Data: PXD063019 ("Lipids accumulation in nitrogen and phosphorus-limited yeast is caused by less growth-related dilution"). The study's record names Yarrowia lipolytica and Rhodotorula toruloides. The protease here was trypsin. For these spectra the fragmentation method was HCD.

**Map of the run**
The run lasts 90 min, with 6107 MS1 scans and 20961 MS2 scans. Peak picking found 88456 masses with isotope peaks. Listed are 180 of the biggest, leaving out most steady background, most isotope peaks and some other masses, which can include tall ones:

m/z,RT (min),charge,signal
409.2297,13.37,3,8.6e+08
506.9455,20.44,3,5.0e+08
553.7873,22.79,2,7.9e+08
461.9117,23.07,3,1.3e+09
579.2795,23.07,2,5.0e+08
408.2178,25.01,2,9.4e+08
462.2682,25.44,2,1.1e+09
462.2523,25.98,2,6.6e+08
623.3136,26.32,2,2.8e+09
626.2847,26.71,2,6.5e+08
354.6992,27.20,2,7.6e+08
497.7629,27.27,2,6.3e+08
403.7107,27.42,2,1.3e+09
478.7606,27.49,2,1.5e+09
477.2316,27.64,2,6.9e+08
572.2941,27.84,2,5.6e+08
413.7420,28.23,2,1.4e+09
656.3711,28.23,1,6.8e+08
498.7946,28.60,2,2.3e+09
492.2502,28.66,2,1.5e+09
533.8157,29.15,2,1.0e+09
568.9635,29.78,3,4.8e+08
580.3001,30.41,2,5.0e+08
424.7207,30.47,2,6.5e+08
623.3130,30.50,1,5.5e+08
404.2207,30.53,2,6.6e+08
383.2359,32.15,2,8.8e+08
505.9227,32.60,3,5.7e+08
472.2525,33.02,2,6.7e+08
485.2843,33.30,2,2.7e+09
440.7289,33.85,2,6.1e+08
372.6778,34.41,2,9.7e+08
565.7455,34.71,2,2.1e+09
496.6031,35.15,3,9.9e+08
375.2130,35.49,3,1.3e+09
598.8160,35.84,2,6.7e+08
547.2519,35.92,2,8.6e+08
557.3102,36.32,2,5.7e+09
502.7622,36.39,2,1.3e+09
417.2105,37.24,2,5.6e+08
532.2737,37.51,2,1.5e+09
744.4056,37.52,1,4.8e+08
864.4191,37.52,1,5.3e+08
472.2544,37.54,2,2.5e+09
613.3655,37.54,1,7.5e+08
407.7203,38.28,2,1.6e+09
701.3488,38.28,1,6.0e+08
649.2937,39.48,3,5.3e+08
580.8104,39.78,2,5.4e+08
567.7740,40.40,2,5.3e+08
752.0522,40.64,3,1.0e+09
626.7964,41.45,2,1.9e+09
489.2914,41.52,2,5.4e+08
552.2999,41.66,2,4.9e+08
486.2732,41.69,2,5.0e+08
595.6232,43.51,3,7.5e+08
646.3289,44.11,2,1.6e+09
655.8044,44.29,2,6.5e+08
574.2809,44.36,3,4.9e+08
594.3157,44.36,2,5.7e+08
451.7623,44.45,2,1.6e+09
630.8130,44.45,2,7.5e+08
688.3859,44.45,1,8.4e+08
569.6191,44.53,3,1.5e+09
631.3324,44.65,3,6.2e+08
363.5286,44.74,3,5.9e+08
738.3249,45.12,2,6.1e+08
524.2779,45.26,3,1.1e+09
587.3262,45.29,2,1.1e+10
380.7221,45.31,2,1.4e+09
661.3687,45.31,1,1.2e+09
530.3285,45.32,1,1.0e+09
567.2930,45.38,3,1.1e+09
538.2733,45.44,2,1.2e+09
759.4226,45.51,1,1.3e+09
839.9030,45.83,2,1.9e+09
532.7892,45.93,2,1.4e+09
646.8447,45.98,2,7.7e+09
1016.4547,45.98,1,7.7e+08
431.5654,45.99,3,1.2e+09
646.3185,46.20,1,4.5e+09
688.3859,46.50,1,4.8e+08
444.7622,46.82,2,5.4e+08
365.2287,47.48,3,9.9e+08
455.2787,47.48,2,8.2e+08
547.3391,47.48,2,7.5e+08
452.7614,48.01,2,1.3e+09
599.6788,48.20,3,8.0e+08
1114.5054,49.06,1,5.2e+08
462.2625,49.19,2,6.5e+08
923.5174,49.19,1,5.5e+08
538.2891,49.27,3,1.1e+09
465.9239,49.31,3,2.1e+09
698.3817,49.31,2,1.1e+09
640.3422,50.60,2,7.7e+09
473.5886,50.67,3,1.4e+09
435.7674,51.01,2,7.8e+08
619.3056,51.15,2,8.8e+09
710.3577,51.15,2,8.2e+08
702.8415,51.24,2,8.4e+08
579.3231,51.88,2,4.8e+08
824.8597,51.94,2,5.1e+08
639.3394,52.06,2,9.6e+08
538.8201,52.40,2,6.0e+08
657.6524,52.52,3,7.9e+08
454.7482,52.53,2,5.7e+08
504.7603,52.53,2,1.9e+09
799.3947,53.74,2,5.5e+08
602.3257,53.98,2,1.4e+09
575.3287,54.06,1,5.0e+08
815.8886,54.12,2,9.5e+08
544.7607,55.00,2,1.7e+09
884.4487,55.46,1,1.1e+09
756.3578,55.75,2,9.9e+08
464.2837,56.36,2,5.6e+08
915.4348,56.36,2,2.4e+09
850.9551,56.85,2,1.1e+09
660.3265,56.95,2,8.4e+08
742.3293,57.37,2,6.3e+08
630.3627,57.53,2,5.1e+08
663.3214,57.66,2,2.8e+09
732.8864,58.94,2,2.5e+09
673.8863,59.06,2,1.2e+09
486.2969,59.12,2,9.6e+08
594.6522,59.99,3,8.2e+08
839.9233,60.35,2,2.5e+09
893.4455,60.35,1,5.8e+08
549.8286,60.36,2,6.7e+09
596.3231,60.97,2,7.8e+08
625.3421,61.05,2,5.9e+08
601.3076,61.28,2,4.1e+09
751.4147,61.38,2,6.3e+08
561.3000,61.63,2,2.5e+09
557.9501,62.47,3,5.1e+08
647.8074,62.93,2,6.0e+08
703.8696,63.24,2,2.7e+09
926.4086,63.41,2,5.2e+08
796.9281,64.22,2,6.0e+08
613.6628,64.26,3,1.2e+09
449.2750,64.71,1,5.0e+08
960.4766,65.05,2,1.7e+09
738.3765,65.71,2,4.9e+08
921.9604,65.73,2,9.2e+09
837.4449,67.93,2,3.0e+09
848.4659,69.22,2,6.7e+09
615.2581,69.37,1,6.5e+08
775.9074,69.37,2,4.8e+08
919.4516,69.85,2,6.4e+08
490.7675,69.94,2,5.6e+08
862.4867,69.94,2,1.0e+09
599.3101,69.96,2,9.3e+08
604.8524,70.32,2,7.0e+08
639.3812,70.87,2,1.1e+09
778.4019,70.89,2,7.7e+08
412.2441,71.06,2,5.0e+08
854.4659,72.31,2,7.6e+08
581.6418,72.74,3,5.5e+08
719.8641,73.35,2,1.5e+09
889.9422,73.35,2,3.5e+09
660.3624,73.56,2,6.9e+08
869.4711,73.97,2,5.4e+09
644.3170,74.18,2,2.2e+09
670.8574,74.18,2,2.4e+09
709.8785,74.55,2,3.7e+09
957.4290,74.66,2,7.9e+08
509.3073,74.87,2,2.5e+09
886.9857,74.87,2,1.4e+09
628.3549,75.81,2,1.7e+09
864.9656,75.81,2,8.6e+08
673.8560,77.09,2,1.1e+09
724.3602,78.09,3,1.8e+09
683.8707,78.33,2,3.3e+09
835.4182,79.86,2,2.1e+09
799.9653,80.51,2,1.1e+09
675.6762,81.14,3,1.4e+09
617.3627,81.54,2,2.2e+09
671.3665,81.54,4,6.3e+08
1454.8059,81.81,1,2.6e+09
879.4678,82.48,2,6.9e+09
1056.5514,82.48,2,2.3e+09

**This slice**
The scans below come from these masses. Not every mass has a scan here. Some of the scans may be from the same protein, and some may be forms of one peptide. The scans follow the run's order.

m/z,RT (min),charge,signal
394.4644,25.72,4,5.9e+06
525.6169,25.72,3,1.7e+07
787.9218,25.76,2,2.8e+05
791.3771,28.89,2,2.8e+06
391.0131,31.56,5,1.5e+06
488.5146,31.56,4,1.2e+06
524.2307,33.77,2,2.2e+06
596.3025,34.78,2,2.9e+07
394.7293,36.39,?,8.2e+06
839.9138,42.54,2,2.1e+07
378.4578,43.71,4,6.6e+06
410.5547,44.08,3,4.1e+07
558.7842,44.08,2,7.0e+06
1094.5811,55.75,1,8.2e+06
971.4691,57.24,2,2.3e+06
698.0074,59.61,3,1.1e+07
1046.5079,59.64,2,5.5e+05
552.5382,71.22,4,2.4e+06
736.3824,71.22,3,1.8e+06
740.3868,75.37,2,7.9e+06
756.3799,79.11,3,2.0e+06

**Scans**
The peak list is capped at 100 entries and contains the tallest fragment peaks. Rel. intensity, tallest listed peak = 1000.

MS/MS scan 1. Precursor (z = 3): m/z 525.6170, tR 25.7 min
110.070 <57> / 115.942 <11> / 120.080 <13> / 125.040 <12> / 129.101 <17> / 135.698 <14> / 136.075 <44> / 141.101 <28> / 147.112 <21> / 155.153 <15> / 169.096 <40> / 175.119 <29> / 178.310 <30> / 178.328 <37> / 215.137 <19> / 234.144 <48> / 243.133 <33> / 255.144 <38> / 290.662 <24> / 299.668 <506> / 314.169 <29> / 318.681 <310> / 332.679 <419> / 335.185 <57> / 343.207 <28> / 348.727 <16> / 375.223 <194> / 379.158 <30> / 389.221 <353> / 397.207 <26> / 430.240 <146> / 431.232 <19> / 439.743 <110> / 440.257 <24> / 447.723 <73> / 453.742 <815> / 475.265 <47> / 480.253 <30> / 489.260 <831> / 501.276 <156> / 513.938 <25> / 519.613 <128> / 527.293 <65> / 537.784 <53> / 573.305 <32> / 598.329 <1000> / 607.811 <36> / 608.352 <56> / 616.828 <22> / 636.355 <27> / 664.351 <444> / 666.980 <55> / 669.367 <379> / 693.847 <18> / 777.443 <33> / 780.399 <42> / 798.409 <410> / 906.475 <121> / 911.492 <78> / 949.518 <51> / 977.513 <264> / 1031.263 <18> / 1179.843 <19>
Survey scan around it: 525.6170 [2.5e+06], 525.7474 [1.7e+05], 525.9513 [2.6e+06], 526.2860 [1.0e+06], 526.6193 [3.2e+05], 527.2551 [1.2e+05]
ID: LRQEHLEAPASAPR (99%)
Peak identities: 110.070: H immonium | 141.101: internal-AP-CO | 169.096: internal-AP | 175.119: y1 | 215.137: internal-LE-CO | 243.133: internal-LE | 255.144: y2-NH3 | 290.662: y6-H2O^2 | 299.668: y6^2 | 314.169: internal-LEA | 332.679: b5^2 | 335.185: y7^2 | 343.207: y3 | 389.221: b6^2 | 430.240: y4 | 453.742: b7^2 | 480.253: b8-H2O^2 | 489.260: b8^2 | 501.276: y5 | 519.613: precursor-H2O^3 | 527.293: b4 | 537.784: b9^2 | 573.305: b10^2 | 598.329: y6 | 607.811: b11-H2O^2 | 636.355: a5 | 664.351: b5 | 669.367: y7 | 780.399: y8-H2O | 798.409: y8 | 906.475: b7 | 911.492: y9 | 949.518: a8 | 977.513: b8

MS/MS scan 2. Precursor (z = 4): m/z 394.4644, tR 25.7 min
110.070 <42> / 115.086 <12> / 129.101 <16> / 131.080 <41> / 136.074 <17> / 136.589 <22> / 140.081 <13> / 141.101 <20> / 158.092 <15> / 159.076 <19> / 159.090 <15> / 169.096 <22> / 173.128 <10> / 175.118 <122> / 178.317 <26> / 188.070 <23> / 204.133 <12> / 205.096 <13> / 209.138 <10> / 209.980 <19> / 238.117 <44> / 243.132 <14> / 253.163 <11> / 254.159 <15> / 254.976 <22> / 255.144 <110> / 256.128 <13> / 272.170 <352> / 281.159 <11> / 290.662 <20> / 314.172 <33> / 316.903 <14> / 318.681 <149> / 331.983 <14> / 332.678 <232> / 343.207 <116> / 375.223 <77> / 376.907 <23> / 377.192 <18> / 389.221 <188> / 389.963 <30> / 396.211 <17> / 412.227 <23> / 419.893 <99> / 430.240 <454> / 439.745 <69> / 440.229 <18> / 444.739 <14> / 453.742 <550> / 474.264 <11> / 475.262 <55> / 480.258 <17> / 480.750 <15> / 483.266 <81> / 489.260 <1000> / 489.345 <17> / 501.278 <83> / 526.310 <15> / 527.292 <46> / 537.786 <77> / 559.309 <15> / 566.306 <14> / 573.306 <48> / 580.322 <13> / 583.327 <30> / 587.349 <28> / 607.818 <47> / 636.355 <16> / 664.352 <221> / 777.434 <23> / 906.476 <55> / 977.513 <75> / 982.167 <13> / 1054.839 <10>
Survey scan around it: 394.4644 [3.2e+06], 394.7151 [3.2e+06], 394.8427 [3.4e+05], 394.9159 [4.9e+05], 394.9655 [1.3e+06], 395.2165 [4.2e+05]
The same neutral mass as scan 1, at another charge and at about the same time. Shared peaks include scan 1's b8, b8^2, b9^2, b10^2, y1, y3, y4 and y5.
ID: LRQEHLEAPASAPR (99%)
Peak identities: 110.070: H immonium | 131.080: internal-AS-CO | 136.589: y2^2 | 141.101: internal-AP-CO | 158.092: y1-NH3 | 159.076: internal-AS | 169.096: internal-AP | 175.118: y1 | 238.117: internal-PAS-H2O | 243.132: internal-LE | 253.163: b2-NH3 | 254.159: y2-H2O | 255.144: y2-NH3 | 256.128: internal-PAS | 272.170: y2 | 290.662: y6-H2O^2 | 314.172: internal-LEA | 332.678: b5^2 | 343.207: y3 | 389.221: b6^2 | 389.963: precursor-H2O^4 | 412.227: y4-H2O | 430.240: y4 | 444.739: b7-H2O^2 | 453.742: b7^2 | 480.258: b8-H2O^2 | 480.750: b8-NH3^2 | 483.266: y5-H2O | 489.260: b8^2 | 501.278: y5 | 527.292: b4 | 537.786: b9^2 | 573.306: b10^2 | 580.322: y6-H2O | 607.818: b11-H2O^2 | 636.355: a5 | 664.352: b5 | 777.434: b6 | 906.476: b7 | 977.513: b8

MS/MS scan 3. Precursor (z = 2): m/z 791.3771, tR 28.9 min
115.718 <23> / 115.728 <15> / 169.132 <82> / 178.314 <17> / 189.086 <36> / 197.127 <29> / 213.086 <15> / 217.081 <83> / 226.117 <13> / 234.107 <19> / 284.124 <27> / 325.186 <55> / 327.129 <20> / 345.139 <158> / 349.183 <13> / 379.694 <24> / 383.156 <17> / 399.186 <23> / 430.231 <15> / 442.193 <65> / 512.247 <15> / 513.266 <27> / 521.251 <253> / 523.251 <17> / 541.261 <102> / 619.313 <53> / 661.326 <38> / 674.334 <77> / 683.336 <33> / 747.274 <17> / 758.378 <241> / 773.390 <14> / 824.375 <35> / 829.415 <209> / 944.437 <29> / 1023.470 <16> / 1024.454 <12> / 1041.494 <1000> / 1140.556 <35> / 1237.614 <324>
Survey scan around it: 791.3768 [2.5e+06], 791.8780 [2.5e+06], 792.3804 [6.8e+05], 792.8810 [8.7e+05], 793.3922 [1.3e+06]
ID: SEQPVPDAPPSQSSR (99%)
Peak identities: 169.132: internal-PV-CO | 189.086: a2 | 197.127: internal-PV | 213.086: internal-PD | 217.081: b2 | 226.117: internal-QP | 284.124: internal-PDA | 325.186: internal-QPV | 327.129: b3-H2O | 345.139: b3 | 349.183: y3 | 379.694: y7^2 | 442.193: b4 | 512.247: y10-H2O^2 | 513.266: a5 | 521.251: y10^2 | 523.251: b5-H2O | 541.261: b5 | 619.313: y12^2 | 661.326: y6 | 674.334: y13-H2O^2 | 683.336: y13^2 | 758.378: y7 | 824.375: b8 | 829.415: y8 | 944.437: y9 | 1041.494: y10 | 1140.556: y11 | 1237.614: y12

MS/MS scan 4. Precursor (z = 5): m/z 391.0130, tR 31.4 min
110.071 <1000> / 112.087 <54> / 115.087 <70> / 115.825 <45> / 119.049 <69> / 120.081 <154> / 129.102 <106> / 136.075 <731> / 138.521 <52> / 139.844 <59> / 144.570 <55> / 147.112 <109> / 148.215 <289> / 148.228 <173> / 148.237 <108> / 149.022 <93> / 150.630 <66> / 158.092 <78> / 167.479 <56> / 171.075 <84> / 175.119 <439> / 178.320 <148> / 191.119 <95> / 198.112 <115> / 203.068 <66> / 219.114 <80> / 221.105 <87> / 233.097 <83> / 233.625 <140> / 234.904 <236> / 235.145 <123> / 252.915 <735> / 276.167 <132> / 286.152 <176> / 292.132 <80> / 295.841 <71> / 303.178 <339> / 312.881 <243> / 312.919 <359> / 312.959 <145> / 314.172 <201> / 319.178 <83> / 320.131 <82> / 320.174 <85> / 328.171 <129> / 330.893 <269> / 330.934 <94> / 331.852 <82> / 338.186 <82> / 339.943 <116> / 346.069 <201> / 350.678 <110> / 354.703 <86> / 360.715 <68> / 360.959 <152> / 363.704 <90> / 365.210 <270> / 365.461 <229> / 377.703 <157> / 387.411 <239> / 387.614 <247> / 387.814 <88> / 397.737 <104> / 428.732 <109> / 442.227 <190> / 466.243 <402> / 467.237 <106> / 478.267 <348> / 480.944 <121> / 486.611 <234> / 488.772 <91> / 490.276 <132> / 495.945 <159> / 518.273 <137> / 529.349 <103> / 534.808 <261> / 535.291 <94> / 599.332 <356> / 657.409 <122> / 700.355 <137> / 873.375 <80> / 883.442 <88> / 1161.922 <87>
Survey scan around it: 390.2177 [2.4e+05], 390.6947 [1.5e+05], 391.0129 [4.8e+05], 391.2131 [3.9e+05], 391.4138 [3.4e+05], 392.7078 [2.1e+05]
ID: HTRPYVEIVRPHYQR (99%)
Peak identities: 110.071: H immonium | 112.087: R-NH3 immonium | 136.075: Y immonium | 158.092: y1-NH3 | 175.119: y1 | 198.112: b3^2 | 219.114: b5^3 | 221.105: b2-H2O | 233.625: y3^2 | 286.152: y6^3 | 292.132: internal-YQ | 303.178: y2 | 319.178: y7^3 | 328.171: b5^2 | 350.678: y5^2 | 377.703: b6^2 | 387.411: precursor-H2O^5 | 387.614: precursor-NH3^5 | 387.814: precursor-NH3^5 isotope | 428.732: y6^2 | 442.227: b7^2 | 466.243: y3 | 478.267: y7^2 | 495.945: b12^3 | 518.273: internal-TRPY | 534.808: y8^2 | 599.332: y9^2 | 700.355: y5 | 883.442: b7

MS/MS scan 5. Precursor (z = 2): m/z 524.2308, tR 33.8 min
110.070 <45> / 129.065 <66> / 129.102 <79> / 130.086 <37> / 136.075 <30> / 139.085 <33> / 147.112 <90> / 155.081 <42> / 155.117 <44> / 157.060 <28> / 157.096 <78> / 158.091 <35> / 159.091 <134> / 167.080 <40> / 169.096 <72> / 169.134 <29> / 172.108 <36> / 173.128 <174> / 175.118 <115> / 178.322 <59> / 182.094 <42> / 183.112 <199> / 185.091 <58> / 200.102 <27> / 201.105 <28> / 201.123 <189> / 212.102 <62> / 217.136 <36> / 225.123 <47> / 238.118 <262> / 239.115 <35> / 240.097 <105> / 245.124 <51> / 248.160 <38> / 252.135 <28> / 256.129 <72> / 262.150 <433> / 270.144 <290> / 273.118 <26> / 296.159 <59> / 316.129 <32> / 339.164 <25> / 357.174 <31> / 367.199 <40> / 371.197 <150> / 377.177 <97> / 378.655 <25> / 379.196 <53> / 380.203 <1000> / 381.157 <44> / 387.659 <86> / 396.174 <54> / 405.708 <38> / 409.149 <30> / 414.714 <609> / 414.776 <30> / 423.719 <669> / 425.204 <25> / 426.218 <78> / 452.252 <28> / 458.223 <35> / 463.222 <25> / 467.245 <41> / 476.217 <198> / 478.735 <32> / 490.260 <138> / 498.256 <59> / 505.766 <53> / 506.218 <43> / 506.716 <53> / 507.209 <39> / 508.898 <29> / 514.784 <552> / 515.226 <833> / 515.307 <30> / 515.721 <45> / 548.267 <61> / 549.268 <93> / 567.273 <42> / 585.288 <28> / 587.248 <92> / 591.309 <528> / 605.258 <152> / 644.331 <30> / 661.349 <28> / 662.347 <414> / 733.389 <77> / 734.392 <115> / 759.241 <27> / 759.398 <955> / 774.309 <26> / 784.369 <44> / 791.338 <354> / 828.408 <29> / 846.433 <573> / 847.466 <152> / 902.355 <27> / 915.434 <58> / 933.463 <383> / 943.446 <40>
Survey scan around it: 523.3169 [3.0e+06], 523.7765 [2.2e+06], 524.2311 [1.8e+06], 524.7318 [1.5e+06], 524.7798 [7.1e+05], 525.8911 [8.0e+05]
ID: QQWEC[+125.0477]TK (85%)
Peak identities: 129.102: y1-H2O | 130.086: y1-NH3 | 147.112: y1 | 159.091: W immonium | 239.115: b2-H2O | 240.097: b2-NH3 | 248.160: y2 | 387.659: y5-NH3^2 | 396.174: y5^2 | 476.217: y3 | 515.226: precursor-H2O^2 | 515.721: precursor-NH3^2 | 587.248: y4-H2O | 605.258: y4 | 774.309: y5-NH3 | 791.338: y5

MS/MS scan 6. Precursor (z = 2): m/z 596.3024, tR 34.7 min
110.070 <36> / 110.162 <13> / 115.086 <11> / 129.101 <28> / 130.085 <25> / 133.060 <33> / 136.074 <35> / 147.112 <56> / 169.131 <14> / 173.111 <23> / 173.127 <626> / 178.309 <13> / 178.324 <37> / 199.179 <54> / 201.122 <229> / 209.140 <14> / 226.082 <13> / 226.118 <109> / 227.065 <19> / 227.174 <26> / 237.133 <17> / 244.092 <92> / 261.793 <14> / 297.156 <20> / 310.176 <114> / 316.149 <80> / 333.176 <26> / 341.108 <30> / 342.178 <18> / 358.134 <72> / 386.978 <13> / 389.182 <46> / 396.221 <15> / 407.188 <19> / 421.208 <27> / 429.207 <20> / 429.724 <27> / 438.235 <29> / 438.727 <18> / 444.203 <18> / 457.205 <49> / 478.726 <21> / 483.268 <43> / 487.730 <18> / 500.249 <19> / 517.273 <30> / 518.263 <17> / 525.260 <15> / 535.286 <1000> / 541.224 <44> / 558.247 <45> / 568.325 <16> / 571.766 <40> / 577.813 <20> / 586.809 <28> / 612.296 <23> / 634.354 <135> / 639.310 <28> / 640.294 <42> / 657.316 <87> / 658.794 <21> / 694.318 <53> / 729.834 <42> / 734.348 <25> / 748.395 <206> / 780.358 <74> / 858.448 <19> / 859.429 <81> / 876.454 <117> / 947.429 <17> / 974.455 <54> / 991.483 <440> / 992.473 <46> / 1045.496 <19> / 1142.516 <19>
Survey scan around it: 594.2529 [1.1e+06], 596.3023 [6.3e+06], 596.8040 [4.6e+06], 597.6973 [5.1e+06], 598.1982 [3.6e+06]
ID: SLDQNVPQYK (99%)
Peak identities: 129.101: y1-H2O | 130.085: y1-NH3 | 136.074: Y immonium | 147.112: y1 | 173.127: a2 | 201.122: b2 | 226.118: internal-PQ | 244.092: internal-DQ | 310.176: y2 | 316.149: b3 | 342.178: internal-QNV | 358.134: internal-DQN | 389.182: internal-PQY | 421.208: y3-NH3 | 438.235: y3 | 438.727: y7^2 | 444.203: b4 | 457.205: internal-DQNV | 487.730: y8-NH3^2 | 517.273: y4-H2O | 518.263: y4-NH3 | 535.286: y4 | 541.224: b5-NH3 | 558.247: b5 | 634.354: y5 | 639.310: b6-H2O | 640.294: b6-NH3 | 657.316: b6 | 748.395: y6 | 859.429: y7-NH3 | 876.454: y7 | 974.455: y8-NH3 | 991.483: y8 | 1045.496: b9

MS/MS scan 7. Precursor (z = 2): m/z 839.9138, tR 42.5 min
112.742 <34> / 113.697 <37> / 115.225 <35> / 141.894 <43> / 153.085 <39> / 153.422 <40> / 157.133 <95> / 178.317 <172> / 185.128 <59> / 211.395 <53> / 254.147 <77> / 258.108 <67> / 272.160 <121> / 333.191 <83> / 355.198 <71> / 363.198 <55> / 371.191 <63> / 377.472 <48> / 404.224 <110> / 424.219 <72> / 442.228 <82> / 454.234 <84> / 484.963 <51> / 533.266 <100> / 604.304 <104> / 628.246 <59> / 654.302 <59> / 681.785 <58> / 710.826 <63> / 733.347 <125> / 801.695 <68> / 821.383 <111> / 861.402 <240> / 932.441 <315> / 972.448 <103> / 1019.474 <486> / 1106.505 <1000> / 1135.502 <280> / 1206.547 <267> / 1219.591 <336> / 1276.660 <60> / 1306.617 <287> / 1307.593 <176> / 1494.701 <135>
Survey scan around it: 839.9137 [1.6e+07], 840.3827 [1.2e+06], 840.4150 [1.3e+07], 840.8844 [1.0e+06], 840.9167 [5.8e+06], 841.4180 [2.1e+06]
ID: ALSTSLSSAQEAESAAR (99%)
Peak identities: 157.133: a2 | 185.128: b2 | 254.147: b3-H2O | 258.108: internal-QE | 272.160: b3 | 355.198: b4-H2O | 404.224: y4 | 442.228: b5-H2O | 533.266: y5 | 604.304: y6 | 733.347: y7 | 861.402: y8 | 932.441: y9 | 1019.474: y10 | 1106.505: y11 | 1219.591: y12 | 1306.617: y13 | 1494.701: y15

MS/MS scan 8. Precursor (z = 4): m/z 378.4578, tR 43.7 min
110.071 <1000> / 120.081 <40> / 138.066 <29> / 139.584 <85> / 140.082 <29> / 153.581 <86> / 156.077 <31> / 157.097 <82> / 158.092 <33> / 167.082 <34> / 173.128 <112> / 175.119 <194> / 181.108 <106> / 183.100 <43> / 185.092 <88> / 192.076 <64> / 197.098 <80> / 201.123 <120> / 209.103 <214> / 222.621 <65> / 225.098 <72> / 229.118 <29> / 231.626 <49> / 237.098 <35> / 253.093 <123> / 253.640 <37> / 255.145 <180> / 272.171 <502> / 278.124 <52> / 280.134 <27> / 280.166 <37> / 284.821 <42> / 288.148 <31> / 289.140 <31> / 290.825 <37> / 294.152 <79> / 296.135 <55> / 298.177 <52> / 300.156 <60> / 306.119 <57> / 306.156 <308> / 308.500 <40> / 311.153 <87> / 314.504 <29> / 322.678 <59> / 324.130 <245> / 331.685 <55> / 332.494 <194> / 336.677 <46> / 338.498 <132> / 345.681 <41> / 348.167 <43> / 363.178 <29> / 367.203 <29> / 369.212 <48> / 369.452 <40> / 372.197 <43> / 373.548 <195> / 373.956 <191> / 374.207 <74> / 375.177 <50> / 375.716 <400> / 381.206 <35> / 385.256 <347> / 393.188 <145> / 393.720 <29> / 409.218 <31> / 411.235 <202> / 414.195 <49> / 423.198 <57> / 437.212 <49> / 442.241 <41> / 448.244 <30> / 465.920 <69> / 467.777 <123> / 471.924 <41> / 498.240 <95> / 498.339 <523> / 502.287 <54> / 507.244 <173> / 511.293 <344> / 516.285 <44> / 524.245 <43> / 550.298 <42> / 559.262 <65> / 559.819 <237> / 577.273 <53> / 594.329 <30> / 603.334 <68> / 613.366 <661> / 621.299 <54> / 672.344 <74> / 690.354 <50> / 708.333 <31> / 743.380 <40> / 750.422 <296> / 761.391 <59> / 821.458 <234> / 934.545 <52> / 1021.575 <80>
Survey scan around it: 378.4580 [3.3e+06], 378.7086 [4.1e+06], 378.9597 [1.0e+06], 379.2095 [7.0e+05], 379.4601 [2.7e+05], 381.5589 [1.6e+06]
ID: PAHSPSLAHDLLPR (99%)
Peak identities: 110.071: H immonium | 153.581: b3^2 | 157.097: internal-SP-CO | 158.092: y1-NH3 | 167.082: internal-SP-H2O | 173.128: internal-SL-CO | 175.119: y1 | 181.108: internal-AH-CO | 185.092: internal-SP | 197.098: b4^2 | 201.123: internal-SL | 209.103: internal-AH | 225.098: internal-HS | 229.118: internal-DL | 253.093: internal-HD | 255.145: y2-NH3 | 272.171: y2 | 278.124: internal-AHS-H2O | 280.134: b6-H2O^2 | 280.166: internal-PSL-H2O | 288.148: b3-H2O | 289.140: b6^2 | 296.135: internal-AHS | 298.177: internal-PSL | 300.156: b9^3 | 306.156: b3 | 324.130: internal-AHD | 336.677: b7-H2O^2 | 338.498: b10^3 | 345.681: b7^2 | 367.203: y6-NH3^2 | 369.212: internal-PSLA | 372.197: b8-H2O^2 | 373.548: y10^3 | 373.956: precursor-H2O^4 | 374.207: precursor-H2O^4 isotope | 375.177: b4-H2O | 375.716: y6^2 | 385.256: y3 | 393.188: b4 | 409.218: internal-SLAH | 411.235: y7^2 | 437.212: internal-LAHD | 448.244: y12^3 | 467.777: y8^2 | 471.924: y13^3 | 498.240: b10-H2O^2 | 498.339: y4 | 502.287: y9-H2O^2 | 507.244: b10^2 | 511.293: y9^2 | 559.262: b6-H2O | 559.819: y10^2 | 577.273: b6 | 594.329: y11-H2O^2 | 603.334: y11^2 | 613.366: y5 | 621.299: internal-PSLAHD | 672.344: b7-H2O | 690.354: b7 | 743.380: b8-H2O | 750.422: y6 | 761.391: b8 | 821.458: y7 | 934.545: y8 | 1021.575: y9

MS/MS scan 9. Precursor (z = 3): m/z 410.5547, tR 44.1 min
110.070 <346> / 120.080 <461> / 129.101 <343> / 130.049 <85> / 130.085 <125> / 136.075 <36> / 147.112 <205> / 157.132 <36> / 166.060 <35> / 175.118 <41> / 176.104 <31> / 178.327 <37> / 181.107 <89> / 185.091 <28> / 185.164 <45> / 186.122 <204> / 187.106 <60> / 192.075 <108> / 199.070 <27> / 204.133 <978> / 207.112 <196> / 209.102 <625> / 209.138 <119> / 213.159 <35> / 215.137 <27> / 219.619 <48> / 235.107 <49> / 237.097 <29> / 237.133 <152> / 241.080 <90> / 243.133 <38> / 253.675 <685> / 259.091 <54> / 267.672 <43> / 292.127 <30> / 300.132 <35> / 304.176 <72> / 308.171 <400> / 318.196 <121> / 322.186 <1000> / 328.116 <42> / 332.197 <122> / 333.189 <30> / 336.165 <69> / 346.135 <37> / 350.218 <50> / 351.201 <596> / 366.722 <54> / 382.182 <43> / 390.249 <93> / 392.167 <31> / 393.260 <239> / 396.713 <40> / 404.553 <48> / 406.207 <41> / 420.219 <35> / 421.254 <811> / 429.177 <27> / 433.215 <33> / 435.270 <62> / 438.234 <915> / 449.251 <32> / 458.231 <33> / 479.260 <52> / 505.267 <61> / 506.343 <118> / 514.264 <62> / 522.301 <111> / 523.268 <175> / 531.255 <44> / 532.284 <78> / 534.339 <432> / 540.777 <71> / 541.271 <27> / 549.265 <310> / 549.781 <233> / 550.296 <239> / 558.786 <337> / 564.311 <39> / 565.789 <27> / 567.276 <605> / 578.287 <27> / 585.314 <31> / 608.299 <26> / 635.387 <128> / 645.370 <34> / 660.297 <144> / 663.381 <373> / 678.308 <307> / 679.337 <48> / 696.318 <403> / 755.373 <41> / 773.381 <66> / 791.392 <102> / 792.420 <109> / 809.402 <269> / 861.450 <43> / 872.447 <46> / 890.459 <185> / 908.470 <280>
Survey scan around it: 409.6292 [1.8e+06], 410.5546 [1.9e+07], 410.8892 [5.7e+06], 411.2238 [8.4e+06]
ID: LAHVLEESFGK (99%)
Peak identities: 110.070: H immonium | 120.080: F immonium | 129.101: y1-H2O | 130.085: y1-NH3 | 147.112: y1 | 157.132: a2 | 176.104: y3^2 | 181.107: internal-AH-CO | 185.164: internal-VL-CO | 186.122: y2-H2O | 187.106: y2-NH3 | 204.133: y2 | 207.112: internal-SF-CO | 209.102: internal-AH | 209.138: internal-HV-CO | 213.159: internal-VL | 215.137: internal-LE-CO | 219.619: y4^2 | 235.107: internal-SF | 237.133: internal-HV | 241.080: internal-EE-H2O | 243.133: internal-LE | 259.091: internal-EE | 267.672: b5^2 | 292.127: internal-SFG | 304.176: b3-H2O | 308.171: internal-AHV | 322.186: b3 | 332.197: b6^2 | 333.189: y3-H2O | 350.218: internal-HVL | 351.201: y3 | 393.260: a4 | 396.713: b7^2 | 404.553: precursor-H2O^3 | 420.219: y4-H2O | 421.254: b4 | 438.234: y4 | 479.260: internal-HVLE | 506.343: a5 | 514.264: y9-H2O^2 | 523.268: y9^2 | 534.339: b5 | 549.265: y5-H2O | 549.781: y10-H2O^2 | 558.786: y10^2 | 567.276: y5 | 635.387: a6 | 645.370: b6-H2O | 663.381: b6 | 678.308: y6-H2O | 696.318: y6 | 791.392: y7-H2O | 792.420: b7 | 809.402: y7 | 861.450: b8-H2O | 890.459: y8-H2O | 908.470: y8

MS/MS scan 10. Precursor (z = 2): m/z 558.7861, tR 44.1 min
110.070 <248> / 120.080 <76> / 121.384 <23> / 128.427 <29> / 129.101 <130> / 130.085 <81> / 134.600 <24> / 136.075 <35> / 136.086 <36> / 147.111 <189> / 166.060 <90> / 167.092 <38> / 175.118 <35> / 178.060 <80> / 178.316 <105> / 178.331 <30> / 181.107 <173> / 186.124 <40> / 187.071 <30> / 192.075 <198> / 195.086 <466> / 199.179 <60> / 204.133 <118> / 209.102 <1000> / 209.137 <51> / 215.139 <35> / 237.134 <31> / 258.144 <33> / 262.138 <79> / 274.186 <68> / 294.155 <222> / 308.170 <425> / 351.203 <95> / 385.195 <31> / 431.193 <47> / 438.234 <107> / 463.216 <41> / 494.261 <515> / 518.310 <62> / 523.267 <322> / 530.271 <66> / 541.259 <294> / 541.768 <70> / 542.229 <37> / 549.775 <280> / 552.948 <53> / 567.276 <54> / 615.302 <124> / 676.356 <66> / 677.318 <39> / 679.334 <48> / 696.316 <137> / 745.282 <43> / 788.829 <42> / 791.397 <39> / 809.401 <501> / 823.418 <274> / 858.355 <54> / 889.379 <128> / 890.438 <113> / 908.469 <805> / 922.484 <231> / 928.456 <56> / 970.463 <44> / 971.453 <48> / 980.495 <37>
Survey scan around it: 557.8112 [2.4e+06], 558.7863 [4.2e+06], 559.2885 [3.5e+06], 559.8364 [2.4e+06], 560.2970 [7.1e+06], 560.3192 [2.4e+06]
Compared with scan 9, the neutral mass is about 113.08 Da lighter. The two peak together, so the shorter may have broken off the longer in the ion source. Recurring here: that scan's y2, y3, y4, y5, y6, y7, y8 and y9^2. Shifted by that mass: scan 9's b3 to 209.102 (b2 here), b4 to 308.170 (b3 here), b7 to 679.334 (b6 here).
ID: AHVLEESFGK (99%)
Peak identities: 110.070: H immonium | 120.080: F immonium | 129.101: y1-H2O | 130.085: y1-NH3 | 147.111: y1 | 181.107: a2 | 186.124: y2-H2O | 204.133: y2 | 209.102: b2 | 209.137: internal-HV-CO | 237.134: internal-HV | 308.170: b3 | 351.203: y3 | 438.234: y4 | 523.267: y9^2 | 549.775: precursor-H2O^2 | 567.276: y5 | 679.334: b6 | 696.316: y6 | 791.397: y7-H2O | 809.401: y7 | 908.469: y8 | 970.463: b9

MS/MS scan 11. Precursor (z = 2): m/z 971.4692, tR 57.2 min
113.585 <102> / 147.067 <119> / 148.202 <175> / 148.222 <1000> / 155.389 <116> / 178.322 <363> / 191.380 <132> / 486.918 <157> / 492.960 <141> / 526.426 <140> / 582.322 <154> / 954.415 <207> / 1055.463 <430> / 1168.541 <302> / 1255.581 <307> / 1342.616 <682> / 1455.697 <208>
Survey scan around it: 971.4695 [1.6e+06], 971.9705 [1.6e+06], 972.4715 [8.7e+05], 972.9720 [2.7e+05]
ID: SLQASLSSLTDSSSSQSTR (90%)
Peak identities: 582.322: b6-H2O | 954.415: y9 | 1055.463: y10 | 1168.541: y11 | 1255.581: y12 | 1342.616: y13 | 1455.697: y14

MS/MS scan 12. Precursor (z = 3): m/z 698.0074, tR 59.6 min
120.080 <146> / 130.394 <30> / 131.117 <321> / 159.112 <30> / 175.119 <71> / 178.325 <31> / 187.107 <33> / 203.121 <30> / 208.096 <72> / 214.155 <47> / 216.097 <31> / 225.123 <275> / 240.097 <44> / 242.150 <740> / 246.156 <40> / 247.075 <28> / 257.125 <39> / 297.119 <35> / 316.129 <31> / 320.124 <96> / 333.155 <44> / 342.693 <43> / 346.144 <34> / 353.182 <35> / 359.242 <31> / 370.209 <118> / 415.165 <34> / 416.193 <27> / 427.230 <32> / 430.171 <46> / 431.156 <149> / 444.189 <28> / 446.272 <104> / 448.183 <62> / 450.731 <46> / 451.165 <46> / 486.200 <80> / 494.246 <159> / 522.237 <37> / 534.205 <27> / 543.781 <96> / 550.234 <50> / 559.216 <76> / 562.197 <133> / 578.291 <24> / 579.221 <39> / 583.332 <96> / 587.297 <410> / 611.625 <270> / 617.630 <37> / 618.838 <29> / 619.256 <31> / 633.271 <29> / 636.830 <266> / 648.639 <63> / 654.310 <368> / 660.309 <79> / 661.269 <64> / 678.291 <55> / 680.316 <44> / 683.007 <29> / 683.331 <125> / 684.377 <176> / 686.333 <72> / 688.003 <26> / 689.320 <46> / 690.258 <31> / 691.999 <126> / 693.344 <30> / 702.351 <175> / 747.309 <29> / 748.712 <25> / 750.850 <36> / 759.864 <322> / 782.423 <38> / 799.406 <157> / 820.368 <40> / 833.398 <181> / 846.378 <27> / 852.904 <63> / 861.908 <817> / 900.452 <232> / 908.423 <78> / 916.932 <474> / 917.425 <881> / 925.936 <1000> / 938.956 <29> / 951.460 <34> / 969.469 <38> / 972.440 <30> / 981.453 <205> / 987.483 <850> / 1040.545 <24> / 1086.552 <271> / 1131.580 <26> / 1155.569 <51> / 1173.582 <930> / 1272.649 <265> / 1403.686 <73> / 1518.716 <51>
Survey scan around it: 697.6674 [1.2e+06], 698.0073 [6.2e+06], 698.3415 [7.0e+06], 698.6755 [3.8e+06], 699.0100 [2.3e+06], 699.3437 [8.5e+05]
ID: LQQGFDMVSVSTDTHSLAR (99%)
Peak identities: 120.080: F immonium | 159.112: internal-VS-CO | 175.119: y1 | 187.107: internal-VS | 214.155: a2 | 225.123: b2-NH3 | 242.150: b2 | 246.156: y2 | 247.075: internal-DM | 257.125: internal-QQ | 320.124: internal-GFD | 333.155: internal-QGF | 342.693: y6^2 | 346.144: internal-DMV | 353.182: b3-NH3 | 359.242: y3 | 370.209: b3 | 427.230: b4 | 446.272: y4 | 448.183: internal-QGFD | 450.731: y8^2 | 451.165: internal-GFDM | 494.246: y9^2 | 543.781: y10^2 | 578.291: y11-H2O^2 | 583.332: y5 | 587.297: y11^2 | 617.630: y17^3 | 636.830: y12^2 | 660.309: y18^3 | 684.377: y6 | 689.320: b6 | 691.999: precursor-H2O^3 | 693.344: y13-H2O^2 | 702.351: y13^2 | 759.864: y14^2 | 799.406: y7 | 820.368: b7 | 833.398: y15^2 | 852.904: y16-H2O^2 | 861.908: y16^2 | 900.452: y8 | 916.932: y17-H2O^2 | 917.425: y17-NH3^2 | 925.936: y17^2 | 969.469: y9-H2O | 981.453: y18-NH3^2 | 987.483: y9 | 1086.552: y10 | 1155.569: y11-H2O | 1173.582: y11 | 1272.649: y12 | 1403.686: y13 | 1518.716: y14

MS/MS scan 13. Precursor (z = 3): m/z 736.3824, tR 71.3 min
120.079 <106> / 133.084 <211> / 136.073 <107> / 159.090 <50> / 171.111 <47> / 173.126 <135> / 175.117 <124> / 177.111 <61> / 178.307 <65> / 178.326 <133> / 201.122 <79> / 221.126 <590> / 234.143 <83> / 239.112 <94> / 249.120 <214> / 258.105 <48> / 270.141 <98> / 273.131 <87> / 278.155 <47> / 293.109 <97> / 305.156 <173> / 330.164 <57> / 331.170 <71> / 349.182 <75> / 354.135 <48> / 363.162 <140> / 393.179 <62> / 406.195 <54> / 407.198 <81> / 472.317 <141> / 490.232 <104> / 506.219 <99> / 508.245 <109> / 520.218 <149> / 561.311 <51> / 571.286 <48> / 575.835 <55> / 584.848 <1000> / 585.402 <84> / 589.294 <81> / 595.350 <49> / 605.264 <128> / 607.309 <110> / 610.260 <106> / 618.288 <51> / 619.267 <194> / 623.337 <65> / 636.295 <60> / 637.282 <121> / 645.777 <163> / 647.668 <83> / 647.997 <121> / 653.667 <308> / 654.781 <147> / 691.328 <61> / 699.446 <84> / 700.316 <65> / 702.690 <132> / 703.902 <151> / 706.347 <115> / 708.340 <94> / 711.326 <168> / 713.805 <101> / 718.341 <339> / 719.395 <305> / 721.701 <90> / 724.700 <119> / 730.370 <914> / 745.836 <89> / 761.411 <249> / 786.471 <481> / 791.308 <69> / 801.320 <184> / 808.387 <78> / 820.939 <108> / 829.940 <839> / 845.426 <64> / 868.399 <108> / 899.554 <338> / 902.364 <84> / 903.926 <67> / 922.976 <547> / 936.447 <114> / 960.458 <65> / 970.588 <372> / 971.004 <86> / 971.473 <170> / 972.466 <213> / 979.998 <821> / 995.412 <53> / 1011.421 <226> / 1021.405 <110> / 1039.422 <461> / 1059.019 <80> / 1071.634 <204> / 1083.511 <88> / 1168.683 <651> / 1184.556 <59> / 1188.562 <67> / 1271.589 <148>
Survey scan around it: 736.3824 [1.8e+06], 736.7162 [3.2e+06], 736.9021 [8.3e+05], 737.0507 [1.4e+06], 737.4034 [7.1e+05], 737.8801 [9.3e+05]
ID: TFNWHDTHPTALSNLALIR (99%)
Peak identities: 120.079: F immonium | 159.090: W immonium | 173.126: internal-LS-CO | 175.117: y1 | 201.122: internal-LS | 221.126: a2 | 239.112: internal-TH | 249.120: b2 | 270.141: internal-PTA | 354.135: internal-HDT | 363.162: b3 | 407.198: internal-HPTA | 472.317: y4 | 520.218: b8^2 | 584.848: y11^2 | 585.402: y5 | 610.260: b10-H2O^2 | 619.267: b10^2 | 645.777: b11-H2O^2 | 653.667: y17^3 | 654.781: b11^2 | 699.446: y6 | 702.690: y18^3 | 703.902: y13^2 | 711.326: b12^2 | 730.370: precursor-H2O^3 | 745.836: b13-H2O^2 | 761.411: y14^2 | 786.471: y7 | 801.320: b6 | 820.939: y15-H2O^2 | 829.940: y15^2 | 868.399: b15^2 | 899.554: y8 | 902.364: b7 | 903.926: b16^2 | 922.976: y16^2 | 960.458: b17^2 | 970.588: y9 | 971.004: y17-H2O^2 | 979.998: y17^2 | 1011.421: a8 | 1021.405: b8-H2O | 1039.422: b8 | 1071.634: y10 | 1168.683: y11

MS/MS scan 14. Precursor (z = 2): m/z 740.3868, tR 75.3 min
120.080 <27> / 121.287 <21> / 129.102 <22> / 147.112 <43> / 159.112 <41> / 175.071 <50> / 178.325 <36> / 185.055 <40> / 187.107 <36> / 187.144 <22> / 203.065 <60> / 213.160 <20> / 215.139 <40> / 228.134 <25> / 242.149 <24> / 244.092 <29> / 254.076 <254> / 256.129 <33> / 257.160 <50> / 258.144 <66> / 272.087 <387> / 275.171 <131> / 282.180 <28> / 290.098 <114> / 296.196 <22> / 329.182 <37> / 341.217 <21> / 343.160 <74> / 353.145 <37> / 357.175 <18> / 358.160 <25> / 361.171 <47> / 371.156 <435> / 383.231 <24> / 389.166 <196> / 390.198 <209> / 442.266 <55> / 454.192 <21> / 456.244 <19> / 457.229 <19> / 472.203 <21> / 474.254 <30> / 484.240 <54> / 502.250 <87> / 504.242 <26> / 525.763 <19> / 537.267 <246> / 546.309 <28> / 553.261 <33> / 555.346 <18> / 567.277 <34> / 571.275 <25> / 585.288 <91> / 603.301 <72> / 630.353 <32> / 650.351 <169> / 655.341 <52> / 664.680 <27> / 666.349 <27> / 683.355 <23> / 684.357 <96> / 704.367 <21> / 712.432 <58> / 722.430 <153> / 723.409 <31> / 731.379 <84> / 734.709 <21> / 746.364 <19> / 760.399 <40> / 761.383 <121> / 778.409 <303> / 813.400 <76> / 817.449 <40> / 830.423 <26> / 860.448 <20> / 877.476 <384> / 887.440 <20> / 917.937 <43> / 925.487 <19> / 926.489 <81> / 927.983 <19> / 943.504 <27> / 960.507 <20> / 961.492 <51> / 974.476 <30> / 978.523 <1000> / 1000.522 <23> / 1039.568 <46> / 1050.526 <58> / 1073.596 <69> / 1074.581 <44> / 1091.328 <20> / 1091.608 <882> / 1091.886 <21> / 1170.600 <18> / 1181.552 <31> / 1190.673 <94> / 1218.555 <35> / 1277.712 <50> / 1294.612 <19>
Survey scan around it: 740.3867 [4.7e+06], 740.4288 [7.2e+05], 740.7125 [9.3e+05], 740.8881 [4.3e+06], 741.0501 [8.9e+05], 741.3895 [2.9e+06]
ID: DSSVLTVQIFDQK (99%)
Peak identities: 120.080: F immonium | 129.102: y1-H2O | 147.112: y1 | 159.112: internal-SV-CO | 175.071: a2 | 185.055: b2-H2O | 187.107: internal-SV | 187.144: internal-LT-CO | 203.065: b2 | 213.160: internal-VL | 215.139: internal-LT | 228.134: internal-VQ | 242.149: internal-QI | 244.092: internal-DQ | 257.160: y2-H2O | 258.144: y2-NH3 | 272.087: b3-H2O | 275.171: y2 | 290.098: b3 | 329.182: internal-TVQ | 341.217: internal-VQI | 361.171: a4 | 371.156: b4-H2O | 389.166: b4 | 390.198: y3 | 442.266: internal-LTVQ | 474.254: a5 | 484.240: b5-H2O | 502.250: b5 | 504.242: internal-QIFD | 537.267: y4 | 546.309: y9^2 | 585.288: b6-H2O | 603.301: b6 | 630.353: y11-H2O^2 | 650.351: y5 | 684.357: b7-H2O | 731.379: precursor-H2O^2 | 760.399: y6-H2O | 761.383: y6-NH3 | 778.409: y6 | 813.400: b8-NH3 | 830.423: b8 | 860.448: y7-NH3 | 877.476: y7 | 925.487: b9-H2O | 926.489: b9-NH3 | 943.504: b9 | 960.507: y8-H2O | 961.492: y8-NH3 | 978.523: y8 | 1073.596: y9-H2O | 1074.581: y9-NH3 | 1091.608: y9 | 1190.673: y10 | 1277.712: y11

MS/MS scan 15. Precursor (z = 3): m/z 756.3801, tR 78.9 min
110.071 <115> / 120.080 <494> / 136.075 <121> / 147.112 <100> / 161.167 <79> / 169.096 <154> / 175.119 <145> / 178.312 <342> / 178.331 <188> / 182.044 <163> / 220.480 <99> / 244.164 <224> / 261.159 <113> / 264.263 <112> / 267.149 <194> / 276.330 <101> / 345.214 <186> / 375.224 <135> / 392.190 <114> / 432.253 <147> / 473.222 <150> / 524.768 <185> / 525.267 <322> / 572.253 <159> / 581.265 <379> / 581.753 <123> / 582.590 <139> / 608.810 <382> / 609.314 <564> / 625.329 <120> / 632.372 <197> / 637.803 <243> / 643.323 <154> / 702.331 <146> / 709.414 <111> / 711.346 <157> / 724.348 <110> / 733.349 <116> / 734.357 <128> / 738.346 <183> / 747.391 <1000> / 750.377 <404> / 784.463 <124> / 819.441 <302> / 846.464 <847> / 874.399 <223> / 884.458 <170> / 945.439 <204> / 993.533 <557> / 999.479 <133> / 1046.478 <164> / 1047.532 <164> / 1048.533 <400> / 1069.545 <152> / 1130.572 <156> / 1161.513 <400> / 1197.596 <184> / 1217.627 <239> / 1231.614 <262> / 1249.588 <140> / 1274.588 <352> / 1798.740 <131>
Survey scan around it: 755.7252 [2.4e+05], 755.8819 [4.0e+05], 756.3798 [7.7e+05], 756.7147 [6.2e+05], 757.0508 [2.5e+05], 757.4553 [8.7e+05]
ID: ARPYEEGAATDLFVDSLSGIR (99%)
Peak identities: 120.080: F immonium | 136.075: Y immonium | 175.119: y1 | 261.159: internal-LF | 432.253: y4 | 473.222: b9^2 | 572.253: b11-H2O^2 | 581.265: b11^2 | 632.372: y6 | 637.803: b12^2 | 702.331: b13-H2O^2 | 711.346: b13^2 | 747.391: y7 | 750.377: precursor-H2O^3 | 846.464: y8 | 874.399: b8 | 945.439: b9 | 993.533: y9 | 1046.478: b10 | 1161.513: b11 | 1274.588: b12

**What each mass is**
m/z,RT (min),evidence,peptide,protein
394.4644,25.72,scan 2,LRQEHLEAPASAPR,Uncharacterized protein (A0A2T0AAD6)
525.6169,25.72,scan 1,LRQEHLEAPASAPR,Uncharacterized protein (A0A2T0AAD6)
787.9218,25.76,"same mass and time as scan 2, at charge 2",LRQEHLEAPASAPR,Uncharacterized protein (A0A2T0AAD6)
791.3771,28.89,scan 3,SEQPVPDAPPSQSSR,"Amino-acid acetyltransferase, mitochondrial (A0A0K3CJG3)"
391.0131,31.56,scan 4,HTRPYVEIVRPHYQR,Transcription factor hoxa13 (A0A2T0AHZ7)
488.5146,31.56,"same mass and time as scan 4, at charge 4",HTRPYVEIVRPHYQR,Transcription factor hoxa13 (A0A2T0AHZ7)
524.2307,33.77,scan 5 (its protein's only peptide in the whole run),QQWEC[+125.0477]TK,BY PROTMAP: gi|472583032|gb|EMS20694.1| C-4 methylsterol oxidase [Rhodosporidium toruloides NP11] gi|647396633|emb|CDR39072.1| RHTO0S04e00650g1_1 [Rhodosporidium toruloides] (A0A0K3CJL0) (rests on one peptide)
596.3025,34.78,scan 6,SLDQNVPQYK,E3 ubiquitin-protein ligase (A0A511KGY4)
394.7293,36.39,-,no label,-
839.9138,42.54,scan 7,ALSTSLSSAQEAESAAR,Uncharacterized protein (A0A2T0AAD6)
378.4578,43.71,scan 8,PAHSPSLAHDLLPR,"Amino-acid acetyltransferase, mitochondrial (A0A0K3CJG3)"
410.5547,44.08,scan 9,LAHVLEESFGK,"Amino-acid acetyltransferase, mitochondrial (A0A0K3CJG3)"
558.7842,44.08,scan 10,AHVLEESFGK,"Amino-acid acetyltransferase, mitochondrial (A0A0K3CJG3)"
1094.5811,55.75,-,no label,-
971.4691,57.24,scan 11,SLQASLSSLTDSSSSQSTR,Uncharacterized protein (A0A2T0AAD6)
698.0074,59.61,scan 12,LQQGFDMVSVSTDTHSLAR,"Amino-acid acetyltransferase, mitochondrial (A0A0K3CJG3)"
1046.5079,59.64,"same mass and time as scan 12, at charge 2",LQQGFDMVSVSTDTHSLAR,"Amino-acid acetyltransferase, mitochondrial (A0A0K3CJG3)"
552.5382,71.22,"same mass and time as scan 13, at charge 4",TFNWHDTHPTALSNLALIR,"Amino-acid acetyltransferase, mitochondrial (A0A0K3CJG3)"
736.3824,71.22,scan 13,TFNWHDTHPTALSNLALIR,"Amino-acid acetyltransferase, mitochondrial (A0A0K3CJG3)"
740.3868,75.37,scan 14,DSSVLTVQIFDQK,E3 ubiquitin-protein ligase (A0A511KGY4)
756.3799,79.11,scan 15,ARPYEEGAATDLFVDSLSGIR,"Amino-acid acetyltransferase, mitochondrial (A0A0K3CJG3)"

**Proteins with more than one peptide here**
- Scans 1, 2, 7 and 11: 3 peptides of Uncharacterized protein (AAT19DRAFT_13996, A0A2T0AAD6). These scans cover residues 718-736, 980-993 and 1278-1294 of its 1822 residues.
- Scans 3, 8, 9, 10, 12, 13 and 15: 7 peptides of Amino-acid acetyltransferase, mitochondrial (FGENESH: predicted gene_8.498, A0A0K3CJG3). These scans cover residues 82-96, 282-302, 402-420, 452-465, 495-505 and 934-952 of its 963 residues.
- Scans 6 and 14: 2 peptides of E3 ubiquitin-protein ligase (Rt10032_c08g3629, A0A511KGY4). These scans cover residues 72-84 and 435-444 of its 827 residues.